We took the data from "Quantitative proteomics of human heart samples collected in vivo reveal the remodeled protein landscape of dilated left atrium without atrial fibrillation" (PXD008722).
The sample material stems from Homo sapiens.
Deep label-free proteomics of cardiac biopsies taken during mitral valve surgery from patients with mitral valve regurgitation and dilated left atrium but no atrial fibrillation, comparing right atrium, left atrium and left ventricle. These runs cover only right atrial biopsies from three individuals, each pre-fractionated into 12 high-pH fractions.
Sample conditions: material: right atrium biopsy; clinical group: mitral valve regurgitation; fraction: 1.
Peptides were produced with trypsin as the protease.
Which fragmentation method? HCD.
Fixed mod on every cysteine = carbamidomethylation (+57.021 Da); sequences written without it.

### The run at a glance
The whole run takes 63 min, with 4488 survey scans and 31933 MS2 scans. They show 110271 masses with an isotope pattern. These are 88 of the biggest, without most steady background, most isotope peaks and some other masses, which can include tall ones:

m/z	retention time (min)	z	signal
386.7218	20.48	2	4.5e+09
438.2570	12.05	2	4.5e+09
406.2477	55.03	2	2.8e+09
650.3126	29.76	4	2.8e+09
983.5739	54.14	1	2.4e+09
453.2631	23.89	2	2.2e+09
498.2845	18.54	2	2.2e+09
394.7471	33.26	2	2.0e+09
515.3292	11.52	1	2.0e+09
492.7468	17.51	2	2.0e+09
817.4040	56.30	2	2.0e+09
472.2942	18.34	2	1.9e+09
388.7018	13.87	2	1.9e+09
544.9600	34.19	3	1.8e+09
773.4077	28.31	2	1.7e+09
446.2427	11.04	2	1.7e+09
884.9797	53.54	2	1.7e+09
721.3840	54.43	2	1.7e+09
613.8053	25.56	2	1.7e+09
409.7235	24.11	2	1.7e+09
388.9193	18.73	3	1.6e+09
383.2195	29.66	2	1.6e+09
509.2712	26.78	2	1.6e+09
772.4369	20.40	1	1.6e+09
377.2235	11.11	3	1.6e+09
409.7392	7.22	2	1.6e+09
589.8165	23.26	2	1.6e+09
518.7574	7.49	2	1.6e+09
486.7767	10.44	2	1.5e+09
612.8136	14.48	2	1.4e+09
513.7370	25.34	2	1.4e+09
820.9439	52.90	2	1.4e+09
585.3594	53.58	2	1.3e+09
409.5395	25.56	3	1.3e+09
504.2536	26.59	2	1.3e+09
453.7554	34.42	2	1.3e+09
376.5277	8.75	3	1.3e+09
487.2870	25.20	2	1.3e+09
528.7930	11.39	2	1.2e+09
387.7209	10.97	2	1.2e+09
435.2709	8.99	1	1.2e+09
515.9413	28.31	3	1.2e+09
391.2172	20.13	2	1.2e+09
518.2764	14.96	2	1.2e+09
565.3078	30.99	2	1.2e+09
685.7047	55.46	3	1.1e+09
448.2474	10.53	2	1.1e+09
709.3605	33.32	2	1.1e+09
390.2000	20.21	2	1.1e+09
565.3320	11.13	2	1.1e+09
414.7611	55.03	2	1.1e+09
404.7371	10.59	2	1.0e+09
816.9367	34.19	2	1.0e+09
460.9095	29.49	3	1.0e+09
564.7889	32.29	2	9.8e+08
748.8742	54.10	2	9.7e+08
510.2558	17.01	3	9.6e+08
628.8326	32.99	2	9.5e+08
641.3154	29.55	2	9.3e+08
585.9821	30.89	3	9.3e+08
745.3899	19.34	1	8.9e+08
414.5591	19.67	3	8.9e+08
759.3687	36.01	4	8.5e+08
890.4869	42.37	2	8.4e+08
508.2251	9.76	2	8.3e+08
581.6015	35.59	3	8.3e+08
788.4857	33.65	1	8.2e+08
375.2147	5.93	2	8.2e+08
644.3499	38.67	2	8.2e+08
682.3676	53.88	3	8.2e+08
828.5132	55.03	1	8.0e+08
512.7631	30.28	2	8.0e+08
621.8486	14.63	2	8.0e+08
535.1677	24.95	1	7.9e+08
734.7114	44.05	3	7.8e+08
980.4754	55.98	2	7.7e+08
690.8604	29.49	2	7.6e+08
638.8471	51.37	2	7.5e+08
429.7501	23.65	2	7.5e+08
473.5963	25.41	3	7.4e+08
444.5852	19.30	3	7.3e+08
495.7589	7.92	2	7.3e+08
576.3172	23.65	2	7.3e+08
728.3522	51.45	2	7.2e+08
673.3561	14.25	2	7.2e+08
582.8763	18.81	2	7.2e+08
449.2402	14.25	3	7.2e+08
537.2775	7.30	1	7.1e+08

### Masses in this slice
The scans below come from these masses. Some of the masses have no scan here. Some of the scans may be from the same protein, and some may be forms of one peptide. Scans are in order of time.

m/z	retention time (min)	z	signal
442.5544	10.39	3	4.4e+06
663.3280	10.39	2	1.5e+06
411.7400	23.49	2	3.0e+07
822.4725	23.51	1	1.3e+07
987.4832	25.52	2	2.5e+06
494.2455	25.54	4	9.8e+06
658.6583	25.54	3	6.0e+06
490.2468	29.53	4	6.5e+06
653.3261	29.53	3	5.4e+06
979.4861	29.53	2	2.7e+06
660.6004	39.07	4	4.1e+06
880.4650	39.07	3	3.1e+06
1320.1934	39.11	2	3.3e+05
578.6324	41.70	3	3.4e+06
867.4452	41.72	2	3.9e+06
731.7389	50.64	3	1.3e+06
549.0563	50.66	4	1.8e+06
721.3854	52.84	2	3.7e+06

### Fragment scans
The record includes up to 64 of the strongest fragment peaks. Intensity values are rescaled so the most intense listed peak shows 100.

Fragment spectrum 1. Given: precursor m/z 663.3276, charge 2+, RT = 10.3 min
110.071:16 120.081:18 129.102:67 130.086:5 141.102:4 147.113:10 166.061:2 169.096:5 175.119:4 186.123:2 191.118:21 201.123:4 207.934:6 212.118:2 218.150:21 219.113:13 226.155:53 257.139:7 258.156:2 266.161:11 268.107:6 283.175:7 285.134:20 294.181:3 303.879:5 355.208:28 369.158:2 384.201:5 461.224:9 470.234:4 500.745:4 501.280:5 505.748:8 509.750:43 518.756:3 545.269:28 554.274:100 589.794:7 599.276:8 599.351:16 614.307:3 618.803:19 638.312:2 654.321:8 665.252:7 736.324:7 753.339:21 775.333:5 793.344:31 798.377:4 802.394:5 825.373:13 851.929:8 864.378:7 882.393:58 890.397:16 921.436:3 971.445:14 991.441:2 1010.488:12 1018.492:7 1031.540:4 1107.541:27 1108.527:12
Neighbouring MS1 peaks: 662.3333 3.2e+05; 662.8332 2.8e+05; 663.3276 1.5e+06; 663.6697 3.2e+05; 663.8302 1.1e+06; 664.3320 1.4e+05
Assignments:
218.150 y2+
355.208 y3+
470.234 y4+
599.276 y5+
825.373 y7+
882.393 y8+
1010.488 y9+
505.748 y9++
1107.541 y10+
554.274 y10++
589.794 y11++
219.113 b2+
501.280 b5+
971.445 b9+
618.803 b11++
201.123 y2-NH3+
864.378 y8-H2O+
545.269 y10-H2O++
191.118 a2+
654.321 prec-H2O++
141.102 int(AP-CO)
169.096 int(AP)
186.123 int(KG)
226.155 int(PK)
266.161 int(HK)
283.175 int(PKG)
638.312 int(PKGPEE)
736.324 int(PEEDHK)
110.071 Imm-H
120.081 Imm-F
Assignment: FAPKGPEEDHKA
Estimated probability: 99%

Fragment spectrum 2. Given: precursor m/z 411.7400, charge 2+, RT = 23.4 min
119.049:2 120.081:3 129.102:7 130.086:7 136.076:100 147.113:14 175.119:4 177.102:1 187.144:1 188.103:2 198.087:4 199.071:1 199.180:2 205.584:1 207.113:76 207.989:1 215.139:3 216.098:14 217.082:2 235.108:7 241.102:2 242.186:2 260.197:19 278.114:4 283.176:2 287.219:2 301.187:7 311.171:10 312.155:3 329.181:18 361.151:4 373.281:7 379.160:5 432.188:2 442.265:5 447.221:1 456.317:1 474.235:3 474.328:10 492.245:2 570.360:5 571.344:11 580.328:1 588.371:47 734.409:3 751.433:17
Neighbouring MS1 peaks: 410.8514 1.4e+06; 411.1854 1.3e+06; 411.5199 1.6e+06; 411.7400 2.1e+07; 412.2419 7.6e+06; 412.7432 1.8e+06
Assignments:
147.113 y1+
260.197 y2+
373.281 y3+
474.328 y4+
588.371 y5+
751.433 y6+
235.108 b2+
129.102 y1-H2O+
130.086 y1-NH3+
242.186 y2-H2O+
456.317 y4-H2O+
570.360 y5-H2O+
571.344 y5-NH3+
734.409 y6-NH3+
432.188 b4-H2O+
207.113 a2+
187.144 int(TL-CO)
188.103 int(NT-CO)
198.087 int(NT-H2O)
215.139 int(TL)
216.098 int(NT)
278.114 int(YN)
311.171 int(NTL-H2O)
329.181 int(NTL)
361.151 int(YNT-H2O)
379.160 int(YNT)
442.265 int(NTLI)
492.245 int(YNTL)
136.076 Imm-Y
Assignment: AYNTLIK
Estimated probability: 99%

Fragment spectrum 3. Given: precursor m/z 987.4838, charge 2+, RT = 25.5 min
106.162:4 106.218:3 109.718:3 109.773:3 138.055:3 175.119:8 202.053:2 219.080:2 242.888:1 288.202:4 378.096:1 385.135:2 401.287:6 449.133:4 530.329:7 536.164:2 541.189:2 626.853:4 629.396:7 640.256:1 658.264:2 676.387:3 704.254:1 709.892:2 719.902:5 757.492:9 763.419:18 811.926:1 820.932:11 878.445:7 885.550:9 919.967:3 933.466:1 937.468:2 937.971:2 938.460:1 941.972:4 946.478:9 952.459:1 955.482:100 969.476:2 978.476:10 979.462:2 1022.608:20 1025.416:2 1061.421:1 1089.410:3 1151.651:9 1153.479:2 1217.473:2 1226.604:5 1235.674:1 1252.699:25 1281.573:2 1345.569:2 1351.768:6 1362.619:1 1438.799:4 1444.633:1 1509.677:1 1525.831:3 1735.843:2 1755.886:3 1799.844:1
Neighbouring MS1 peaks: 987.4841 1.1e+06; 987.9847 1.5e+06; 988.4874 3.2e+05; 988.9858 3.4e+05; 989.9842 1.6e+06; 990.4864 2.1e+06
Assignments:
175.119 y1+
288.202 y2+
401.287 y3+
530.329 y4+
629.396 y5+
757.492 y6+
885.550 y7+
1022.608 y8+
1151.651 y9+
1252.699 y10+
626.853 y10++
1351.768 y11+
676.387 y11++
1438.799 y12+
719.902 y12++
1525.831 y13+
763.419 y13++
820.932 y14++
1755.886 y15+
878.445 y15++
219.080 b2+
449.133 b4+
536.164 b5+
1089.410 b10+
1217.473 b11+
1345.569 b12+
1444.633 b13+
1799.844 b16+
1235.674 y10-NH3+
811.926 y14-H2O++
385.135 b4-CH4SO+
658.264 b7-CH4SO+
704.254 b7-H2O+
1025.416 b10-CH4SO+
1153.479 b11-CH4SO+
1281.573 b12-CH4SO+
1509.677 b14-CH4SO+
1735.843 b16-CH4SO+
1061.421 a10+
955.482 prec-CH4SO++
978.476 prec-H2O++
378.096 int(M(+15.99)DD)
Assignment: AM(+15.99)DDSSVTEHQKVELLR
Estimated probability: 99%

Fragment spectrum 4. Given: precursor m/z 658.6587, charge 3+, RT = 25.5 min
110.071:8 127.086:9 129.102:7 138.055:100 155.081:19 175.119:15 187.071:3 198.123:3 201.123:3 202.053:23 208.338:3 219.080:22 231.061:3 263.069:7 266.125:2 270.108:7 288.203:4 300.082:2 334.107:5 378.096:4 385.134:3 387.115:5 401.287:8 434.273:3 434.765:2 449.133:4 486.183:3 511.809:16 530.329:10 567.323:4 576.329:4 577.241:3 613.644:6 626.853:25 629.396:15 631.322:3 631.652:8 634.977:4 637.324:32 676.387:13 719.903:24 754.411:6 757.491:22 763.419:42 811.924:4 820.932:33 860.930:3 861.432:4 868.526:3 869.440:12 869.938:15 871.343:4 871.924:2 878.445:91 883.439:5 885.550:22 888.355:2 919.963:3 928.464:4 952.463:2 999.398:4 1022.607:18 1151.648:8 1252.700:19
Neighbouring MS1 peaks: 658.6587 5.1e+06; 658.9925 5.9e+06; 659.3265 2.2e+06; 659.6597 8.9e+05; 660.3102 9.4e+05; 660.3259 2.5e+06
Same neutral mass as scan 3, at another charge and at about the same time. Shared peaks include that scan's y9+, y10+, y10++, y11++, y12++, y13++, y14++ and y15++.
Assignments:
175.119 y1+
288.203 y2+
401.287 y3+
530.329 y4+
629.396 y5+
757.491 y6+
885.550 y7+
1022.607 y8+
511.809 y8++
1151.648 y9+
576.329 y9++
1252.700 y10+
626.853 y10++
676.387 y11++
719.903 y12++
763.419 y13++
820.932 y14++
878.445 y15++
634.977 y16+++
219.080 b2+
334.107 b3+
449.133 b4+
868.526 y7-NH3+
434.273 y7-H2O++
434.765 y7-NH3++
567.323 y9-H2O++
754.411 y13-H2O++
811.924 y14-H2O++
869.440 y15-H2O++
869.938 y15-NH3++
155.081 b2-CH4SO+
270.108 b3-CH4SO+
385.134 b4-CH4SO+
888.355 b9-CH4SO+
637.324 prec-CH4SO+++
201.123 int(VT)
231.061 int(DD)
263.069 int(M(+15.99)D)
266.125 int(HQ)
378.096 int(M(+15.99)DD)
110.071 Imm-H
Assignment: AM(+15.99)DDSSVTEHQKVELLR
Estimated probability: 99%

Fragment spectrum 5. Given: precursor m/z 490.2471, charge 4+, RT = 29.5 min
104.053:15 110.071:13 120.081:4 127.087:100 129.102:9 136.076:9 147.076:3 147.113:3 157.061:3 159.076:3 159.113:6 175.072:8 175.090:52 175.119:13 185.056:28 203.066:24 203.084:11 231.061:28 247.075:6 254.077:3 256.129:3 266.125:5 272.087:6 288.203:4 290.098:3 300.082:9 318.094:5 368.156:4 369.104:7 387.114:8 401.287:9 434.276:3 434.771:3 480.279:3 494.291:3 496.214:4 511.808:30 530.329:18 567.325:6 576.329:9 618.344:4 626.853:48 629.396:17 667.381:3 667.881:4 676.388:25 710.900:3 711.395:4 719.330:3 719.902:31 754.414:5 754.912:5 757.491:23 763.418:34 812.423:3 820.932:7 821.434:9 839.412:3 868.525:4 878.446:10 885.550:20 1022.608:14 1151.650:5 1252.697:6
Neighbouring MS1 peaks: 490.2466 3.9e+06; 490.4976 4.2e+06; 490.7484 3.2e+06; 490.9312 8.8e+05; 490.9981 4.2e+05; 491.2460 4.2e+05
Compared with scan 3, the neutral mass is about 15.99 Da lighter. Recurring here: scan 3's y9+, y10+, y10++, y11++, y12++, y13++, y14++ and y15++. Shifted by that mass: that scan's b2+ to 203.084.
Assignments:
175.119 y1+
288.203 y2+
401.287 y3+
530.329 y4+
629.396 y5+
757.491 y6+
885.550 y7+
1022.608 y8+
511.808 y8++
1151.650 y9+
576.329 y9++
1252.697 y10+
626.853 y10++
676.388 y11++
719.902 y12++
763.418 y13++
820.932 y14++
878.446 y15++
203.084 b2+
868.525 y7-NH3+
434.276 y7-H2O++
567.325 y9-H2O++
618.344 y10-NH3++
667.381 y11-H2O++
710.900 y12-H2O++
711.395 y12-NH3++
754.414 y13-H2O++
754.912 y13-NH3++
812.423 y14-NH3++
175.090 a2+
147.076 int(SS-CO)
157.061 int(SS-H2O)
175.072 int(SS)
185.056 int(DS-H2O)
203.066 int(DS)
231.061 int(DD)
247.075 int(MD)
266.125 int(HQ)
272.087 int(DSS-H2O)
290.098 int(DSS)
300.082 int(DDS-H2O)
318.094 int(DDS)
368.156 int(TEH)
496.214 int(TEHQ)
104.053 Imm-M
110.071 Imm-H
667.881 y11-H2O++ M+1
821.434 y14++ M+1
Assignment: AMDDSSVTEHQKVELLR
Estimated probability: 99%

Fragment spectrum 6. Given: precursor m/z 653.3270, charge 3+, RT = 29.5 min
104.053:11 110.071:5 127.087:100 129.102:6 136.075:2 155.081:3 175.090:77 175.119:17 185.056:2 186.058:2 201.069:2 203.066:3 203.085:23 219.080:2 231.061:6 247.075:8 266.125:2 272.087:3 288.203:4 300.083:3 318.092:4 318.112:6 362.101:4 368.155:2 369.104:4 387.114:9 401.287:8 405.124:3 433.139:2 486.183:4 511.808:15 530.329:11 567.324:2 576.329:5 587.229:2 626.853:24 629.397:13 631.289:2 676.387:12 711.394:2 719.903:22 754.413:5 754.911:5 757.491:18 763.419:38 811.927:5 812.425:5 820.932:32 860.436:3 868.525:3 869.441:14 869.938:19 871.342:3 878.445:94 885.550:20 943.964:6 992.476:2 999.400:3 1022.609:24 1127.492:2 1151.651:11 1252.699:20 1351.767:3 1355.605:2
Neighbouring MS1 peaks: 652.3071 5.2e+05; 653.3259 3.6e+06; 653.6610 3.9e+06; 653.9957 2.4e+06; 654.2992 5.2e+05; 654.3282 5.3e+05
Same neutral mass as scan 5, in a different charge state and at about the same time. The peaks in common include scan 5's y9++, y10+, y10++, y11++, y12++, y13++, y14++ and y15++.
Assignments:
175.119 y1+
288.203 y2+
401.287 y3+
530.329 y4+
629.397 y5+
757.491 y6+
885.550 y7+
1022.609 y8+
511.808 y8++
1151.651 y9+
576.329 y9++
1252.699 y10+
626.853 y10++
1351.767 y11+
676.387 y11++
719.903 y12++
763.419 y13++
820.932 y14++
878.445 y15++
943.964 y16++
203.085 b2+
318.112 b3+
433.139 b4+
868.525 y7-NH3+
567.324 y9-H2O++
711.394 y12-NH3++
754.413 y13-H2O++
754.911 y13-NH3++
811.927 y14-H2O++
812.425 y14-NH3++
869.441 y15-H2O++
869.938 y15-NH3++
175.090 a2+
185.056 int(DS-H2O)
203.066 int(DS)
219.080 int(MD-CO)
231.061 int(DD)
247.075 int(MD)
266.125 int(HQ)
300.083 int(DDS-H2O)
318.092 int(DDS)
362.101 int(MDD)
368.155 int(TEH)
405.124 int(DDSS)
104.053 Imm-M
110.071 Imm-H
Assignment: AMDDSSVTEHQKVELLR
Estimated probability: 99%

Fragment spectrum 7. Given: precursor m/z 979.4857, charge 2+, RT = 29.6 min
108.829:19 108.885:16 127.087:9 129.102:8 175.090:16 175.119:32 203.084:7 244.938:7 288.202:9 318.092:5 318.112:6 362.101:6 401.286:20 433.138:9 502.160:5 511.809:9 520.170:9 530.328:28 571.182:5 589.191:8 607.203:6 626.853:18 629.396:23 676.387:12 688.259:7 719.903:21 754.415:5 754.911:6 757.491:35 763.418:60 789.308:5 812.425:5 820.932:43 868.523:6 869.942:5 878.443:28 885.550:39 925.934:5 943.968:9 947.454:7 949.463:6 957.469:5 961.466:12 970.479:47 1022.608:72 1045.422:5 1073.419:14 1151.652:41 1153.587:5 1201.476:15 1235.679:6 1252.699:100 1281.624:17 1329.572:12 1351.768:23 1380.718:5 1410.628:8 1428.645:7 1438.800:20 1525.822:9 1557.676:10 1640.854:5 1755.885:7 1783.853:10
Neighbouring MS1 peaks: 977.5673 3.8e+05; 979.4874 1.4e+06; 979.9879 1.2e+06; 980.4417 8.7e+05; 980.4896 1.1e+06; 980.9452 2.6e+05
The same neutral mass as scan 6, in a different charge state and at about the same time. The peaks in common include that scan's y10++, y11+, y11++, y12++, y13++, y14++, y15++ and y16++.
Assignments:
175.119 y1+
288.202 y2+
401.286 y3+
530.328 y4+
629.396 y5+
757.491 y6+
885.550 y7+
1022.608 y8+
511.809 y8++
1151.652 y9+
1252.699 y10+
626.853 y10++
1351.768 y11+
676.387 y11++
1438.800 y12+
719.903 y12++
1525.822 y13+
763.418 y13++
1640.854 y14+
820.932 y14++
1755.885 y15+
878.443 y15++
943.968 y16++
203.084 b2+
318.112 b3+
433.138 b4+
520.170 b5+
607.203 b6+
1073.419 b10+
1201.476 b11+
1329.572 b12+
1428.645 b13+
1557.676 b14+
1783.853 b16+
868.523 y7-NH3+
1235.679 y10-NH3+
754.415 y13-H2O++
754.911 y13-NH3++
812.425 y14-NH3++
502.160 b5-H2O+
589.191 b6-H2O+
688.259 b7-H2O+
789.308 b8-H2O+
1410.628 b13-H2O+
175.090 a2+
1045.422 a10+
970.479 prec-H2O++
318.092 int(DDS)
362.101 int(MDD)
Assignment: AMDDSSVTEHQKVELLR
Estimated probability: 99%

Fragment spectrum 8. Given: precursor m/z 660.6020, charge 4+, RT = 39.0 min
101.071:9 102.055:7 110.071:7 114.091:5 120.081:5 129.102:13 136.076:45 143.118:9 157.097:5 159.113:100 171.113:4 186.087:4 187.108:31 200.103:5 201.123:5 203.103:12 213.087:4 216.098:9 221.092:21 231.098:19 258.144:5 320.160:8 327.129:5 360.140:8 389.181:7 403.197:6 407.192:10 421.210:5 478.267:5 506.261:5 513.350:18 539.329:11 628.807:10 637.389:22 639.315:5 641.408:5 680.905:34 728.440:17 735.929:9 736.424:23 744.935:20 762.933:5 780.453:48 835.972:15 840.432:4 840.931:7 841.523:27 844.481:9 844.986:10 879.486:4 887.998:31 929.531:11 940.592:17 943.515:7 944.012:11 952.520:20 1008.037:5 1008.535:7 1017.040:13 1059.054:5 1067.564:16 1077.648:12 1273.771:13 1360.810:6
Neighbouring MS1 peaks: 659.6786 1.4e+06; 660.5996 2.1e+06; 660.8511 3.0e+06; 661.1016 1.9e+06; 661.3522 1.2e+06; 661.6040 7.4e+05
Assignments:
513.350 y4+
641.408 y5+
728.440 y6+
841.523 y7+
940.592 y8+
1077.648 y9+
539.329 y9++
1273.771 y11+
637.389 y11++
1360.810 y12+
680.905 y12++
744.935 y13++
780.453 y14++
844.481 y15++
887.998 y16++
952.520 y17++
1017.040 y18++
1067.564 y19++
187.108 b2+
407.192 b4+
506.261 b5+
129.102 y1-H2O+
735.929 y13-H2O++
736.424 y13-NH3++
835.972 y15-NH3++
879.486 y16-NH3++
943.515 y17-H2O++
944.012 y17-NH3++
1008.037 y18-H2O++
1008.535 y18-NH3++
1059.054 y19-NH3++
389.181 b4-H2O+
159.113 a2+
478.267 a5+
157.097 int(GV)
200.103 int(QA)
201.123 int(VT)
203.103 int(TE-CO)
213.087 int(TE-H2O)
216.098 int(SQ)
221.092 int(YG)
231.098 int(TE)
258.144 int(GVT)
320.160 int(VYG)
360.140 int(TEE)
421.210 int(YGVT)
101.071 Imm-Q
102.055 Imm-E
110.071 Imm-H
136.076 Imm-Y
844.986 y15++ M+1
Assignment: SVYGVTEESQAQSPVHVLSQPIRK
Estimated probability: 99%

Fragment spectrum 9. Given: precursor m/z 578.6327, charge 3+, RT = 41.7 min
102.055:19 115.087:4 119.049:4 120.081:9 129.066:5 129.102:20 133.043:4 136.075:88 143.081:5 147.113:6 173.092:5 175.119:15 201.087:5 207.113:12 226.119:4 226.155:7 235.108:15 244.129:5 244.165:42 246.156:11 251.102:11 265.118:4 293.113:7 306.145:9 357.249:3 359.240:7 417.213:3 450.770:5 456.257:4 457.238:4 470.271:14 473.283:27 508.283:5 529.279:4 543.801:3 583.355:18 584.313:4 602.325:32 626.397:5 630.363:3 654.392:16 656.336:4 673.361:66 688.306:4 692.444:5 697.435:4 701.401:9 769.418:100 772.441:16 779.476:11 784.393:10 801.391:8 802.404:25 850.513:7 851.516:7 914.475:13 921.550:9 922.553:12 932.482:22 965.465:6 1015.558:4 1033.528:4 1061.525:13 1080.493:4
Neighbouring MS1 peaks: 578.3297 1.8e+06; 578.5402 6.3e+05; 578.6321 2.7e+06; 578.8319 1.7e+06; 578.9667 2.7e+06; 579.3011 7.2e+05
Assignments:
175.119 y1+
246.156 y2+
359.240 y3+
473.283 y4+
602.325 y5+
673.361 y6+
802.404 y7+
965.465 y8+
1080.493 y9+
470.271 b4+
583.355 b5+
654.392 b6+
769.418 b7+
932.482 b8+
1061.525 b9+
456.257 y4-NH3+
584.313 y5-H2O+
656.336 y6-NH3+
784.393 y7-H2O+
914.475 b8-H2O+
626.397 a6+
1033.528 a9+
173.092 int(EA-CO)
201.087 int(EA)
265.118 int(YE-CO)
293.113 int(YE)
102.055 Imm-E
136.075 Imm-Y
Assignment: ARLELADYEAENLAR
Estimated probability: 99%
Further peaks fit a co-eluting peptide: YAAASLPPLPR [z=2] - b2+ 235.108, b3+ 306.145, y6+ 692.444, y7+ 779.476, y8+ 850.513, y9+ 921.550

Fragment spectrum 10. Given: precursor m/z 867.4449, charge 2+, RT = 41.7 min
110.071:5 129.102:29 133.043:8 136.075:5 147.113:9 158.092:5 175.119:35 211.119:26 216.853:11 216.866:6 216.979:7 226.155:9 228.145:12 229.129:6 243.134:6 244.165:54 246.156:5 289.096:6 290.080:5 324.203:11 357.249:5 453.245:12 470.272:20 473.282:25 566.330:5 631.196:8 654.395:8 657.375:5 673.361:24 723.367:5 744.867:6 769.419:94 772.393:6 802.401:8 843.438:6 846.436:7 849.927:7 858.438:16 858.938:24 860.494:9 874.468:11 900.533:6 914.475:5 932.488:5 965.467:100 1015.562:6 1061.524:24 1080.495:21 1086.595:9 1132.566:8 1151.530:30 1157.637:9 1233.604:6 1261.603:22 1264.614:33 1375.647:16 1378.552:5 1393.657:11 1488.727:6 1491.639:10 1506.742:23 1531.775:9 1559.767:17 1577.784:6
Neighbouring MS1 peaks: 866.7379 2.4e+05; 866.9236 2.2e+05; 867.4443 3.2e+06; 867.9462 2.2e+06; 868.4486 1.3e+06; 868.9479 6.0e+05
The same neutral mass as scan 9, in a different charge state and at about the same time. Recurring here: that scan's b9+, y1+, y2+, y4+, y6+, y7+, y8+ and y9+.
Assignments:
175.119 y1+
246.156 y2+
473.282 y4+
673.361 y6+
802.401 y7+
965.467 y8+
1080.495 y9+
1151.530 y10+
1264.614 y11+
1393.657 y12+
1506.742 y13+
228.145 b2+
470.272 b4+
654.395 b6+
769.419 b7+
932.488 b8+
1061.524 b9+
1132.566 b10+
1261.603 b11+
1375.647 b12+
1488.727 b13+
744.867 b13++
1559.767 b14+
158.092 y1-NH3+
229.129 y2-NH3+
211.119 b2-NH3+
324.203 b3-NH3+
453.245 b4-NH3+
566.330 b5-NH3+
914.475 b8-H2O+
1233.604 a11+
1531.775 a14+
858.438 prec-H2O++
243.134 int(LE)
136.075 Imm-Y
858.938 prec-H2O++ M+1
Assignment: ARLELADYEAENLAR
Estimated probability: 99%

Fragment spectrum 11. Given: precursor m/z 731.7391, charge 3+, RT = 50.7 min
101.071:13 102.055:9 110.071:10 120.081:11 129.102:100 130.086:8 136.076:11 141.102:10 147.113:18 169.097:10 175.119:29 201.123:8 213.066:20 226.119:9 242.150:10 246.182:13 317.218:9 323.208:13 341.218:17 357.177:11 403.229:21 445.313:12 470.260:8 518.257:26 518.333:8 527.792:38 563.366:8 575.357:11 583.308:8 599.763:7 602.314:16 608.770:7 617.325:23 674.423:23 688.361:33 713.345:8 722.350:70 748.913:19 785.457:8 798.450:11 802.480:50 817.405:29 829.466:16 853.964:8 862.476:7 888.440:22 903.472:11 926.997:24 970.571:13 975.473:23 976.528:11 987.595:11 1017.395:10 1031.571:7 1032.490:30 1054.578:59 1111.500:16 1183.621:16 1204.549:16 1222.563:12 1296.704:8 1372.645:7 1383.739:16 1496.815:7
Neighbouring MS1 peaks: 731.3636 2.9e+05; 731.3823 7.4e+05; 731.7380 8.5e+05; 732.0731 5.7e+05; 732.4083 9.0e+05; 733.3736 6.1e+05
Assignments:
175.119 y1+
563.366 y4+
829.466 y6+
1054.578 y8+
527.792 y8++
1183.621 y9+
1296.704 y10+
1383.739 y11+
1496.815 y12+
748.913 y12++
798.450 y13++
862.476 y14++
926.997 y15++
976.528 y16++
242.150 b2+
341.218 b3+
470.260 b4+
583.308 y9-H2O++
853.964 y14-NH3++
1031.571 y17-H2O++
323.208 b3-H2O+
357.177 int(VEQ)
101.071 Imm-Q
102.055 Imm-E
110.071 Imm-H
120.081 Imm-F
Assignment: (+42.01)-AKVEQVLSLEPQHELKFR
Estimated probability: 98%

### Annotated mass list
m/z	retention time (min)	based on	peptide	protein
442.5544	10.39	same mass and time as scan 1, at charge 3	FAPKGPEEDHKA	UQCC2
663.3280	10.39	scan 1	FAPKGPEEDHKA	UQCC2
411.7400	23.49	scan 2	AYNTLIK	CRAT
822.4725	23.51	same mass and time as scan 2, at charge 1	AYNTLIK	CRAT
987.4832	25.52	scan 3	AM(+15.99)DDSSVTEHQKVELLR	CRAT
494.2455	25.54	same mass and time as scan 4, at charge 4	AM(+15.99)DDSSVTEHQKVELLR	CRAT
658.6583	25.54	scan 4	AM(+15.99)DDSSVTEHQKVELLR	CRAT
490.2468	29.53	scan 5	AMDDSSVTEHQKVELLR	CRAT
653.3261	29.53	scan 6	AMDDSSVTEHQKVELLR	CRAT
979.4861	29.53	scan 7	AMDDSSVTEHQKVELLR	CRAT
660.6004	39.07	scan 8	SVYGVTEESQAQSPVHVLSQPIRK	RGS6
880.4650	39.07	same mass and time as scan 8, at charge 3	SVYGVTEESQAQSPVHVLSQPIRK	RGS6
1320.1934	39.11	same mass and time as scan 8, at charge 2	SVYGVTEESQAQSPVHVLSQPIRK	RGS6
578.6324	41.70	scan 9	ARLELADYEAENLAR	RGS6
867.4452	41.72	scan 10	ARLELADYEAENLAR	RGS6
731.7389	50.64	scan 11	(+42.01)-AKVEQVLSLEPQHELKFR	VAPB
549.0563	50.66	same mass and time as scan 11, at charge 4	(+42.01)-AKVEQVLSLEPQHELKFR	VAPB
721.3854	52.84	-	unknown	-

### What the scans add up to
- Scans 2, 3, 4, 5, 6 and 7: 2 peptides of Carnitine O-acetyltransferase (CRAT, P43155). These scans cover residues 262-268 and 481-497 of its 626 residues.
- Scans 8, 9 and 10: 2 peptides of Regulator of G-protein signaling 6 (RGS6, P49758). These scans cover residues 144-158 and 232-255 of its 472 residues.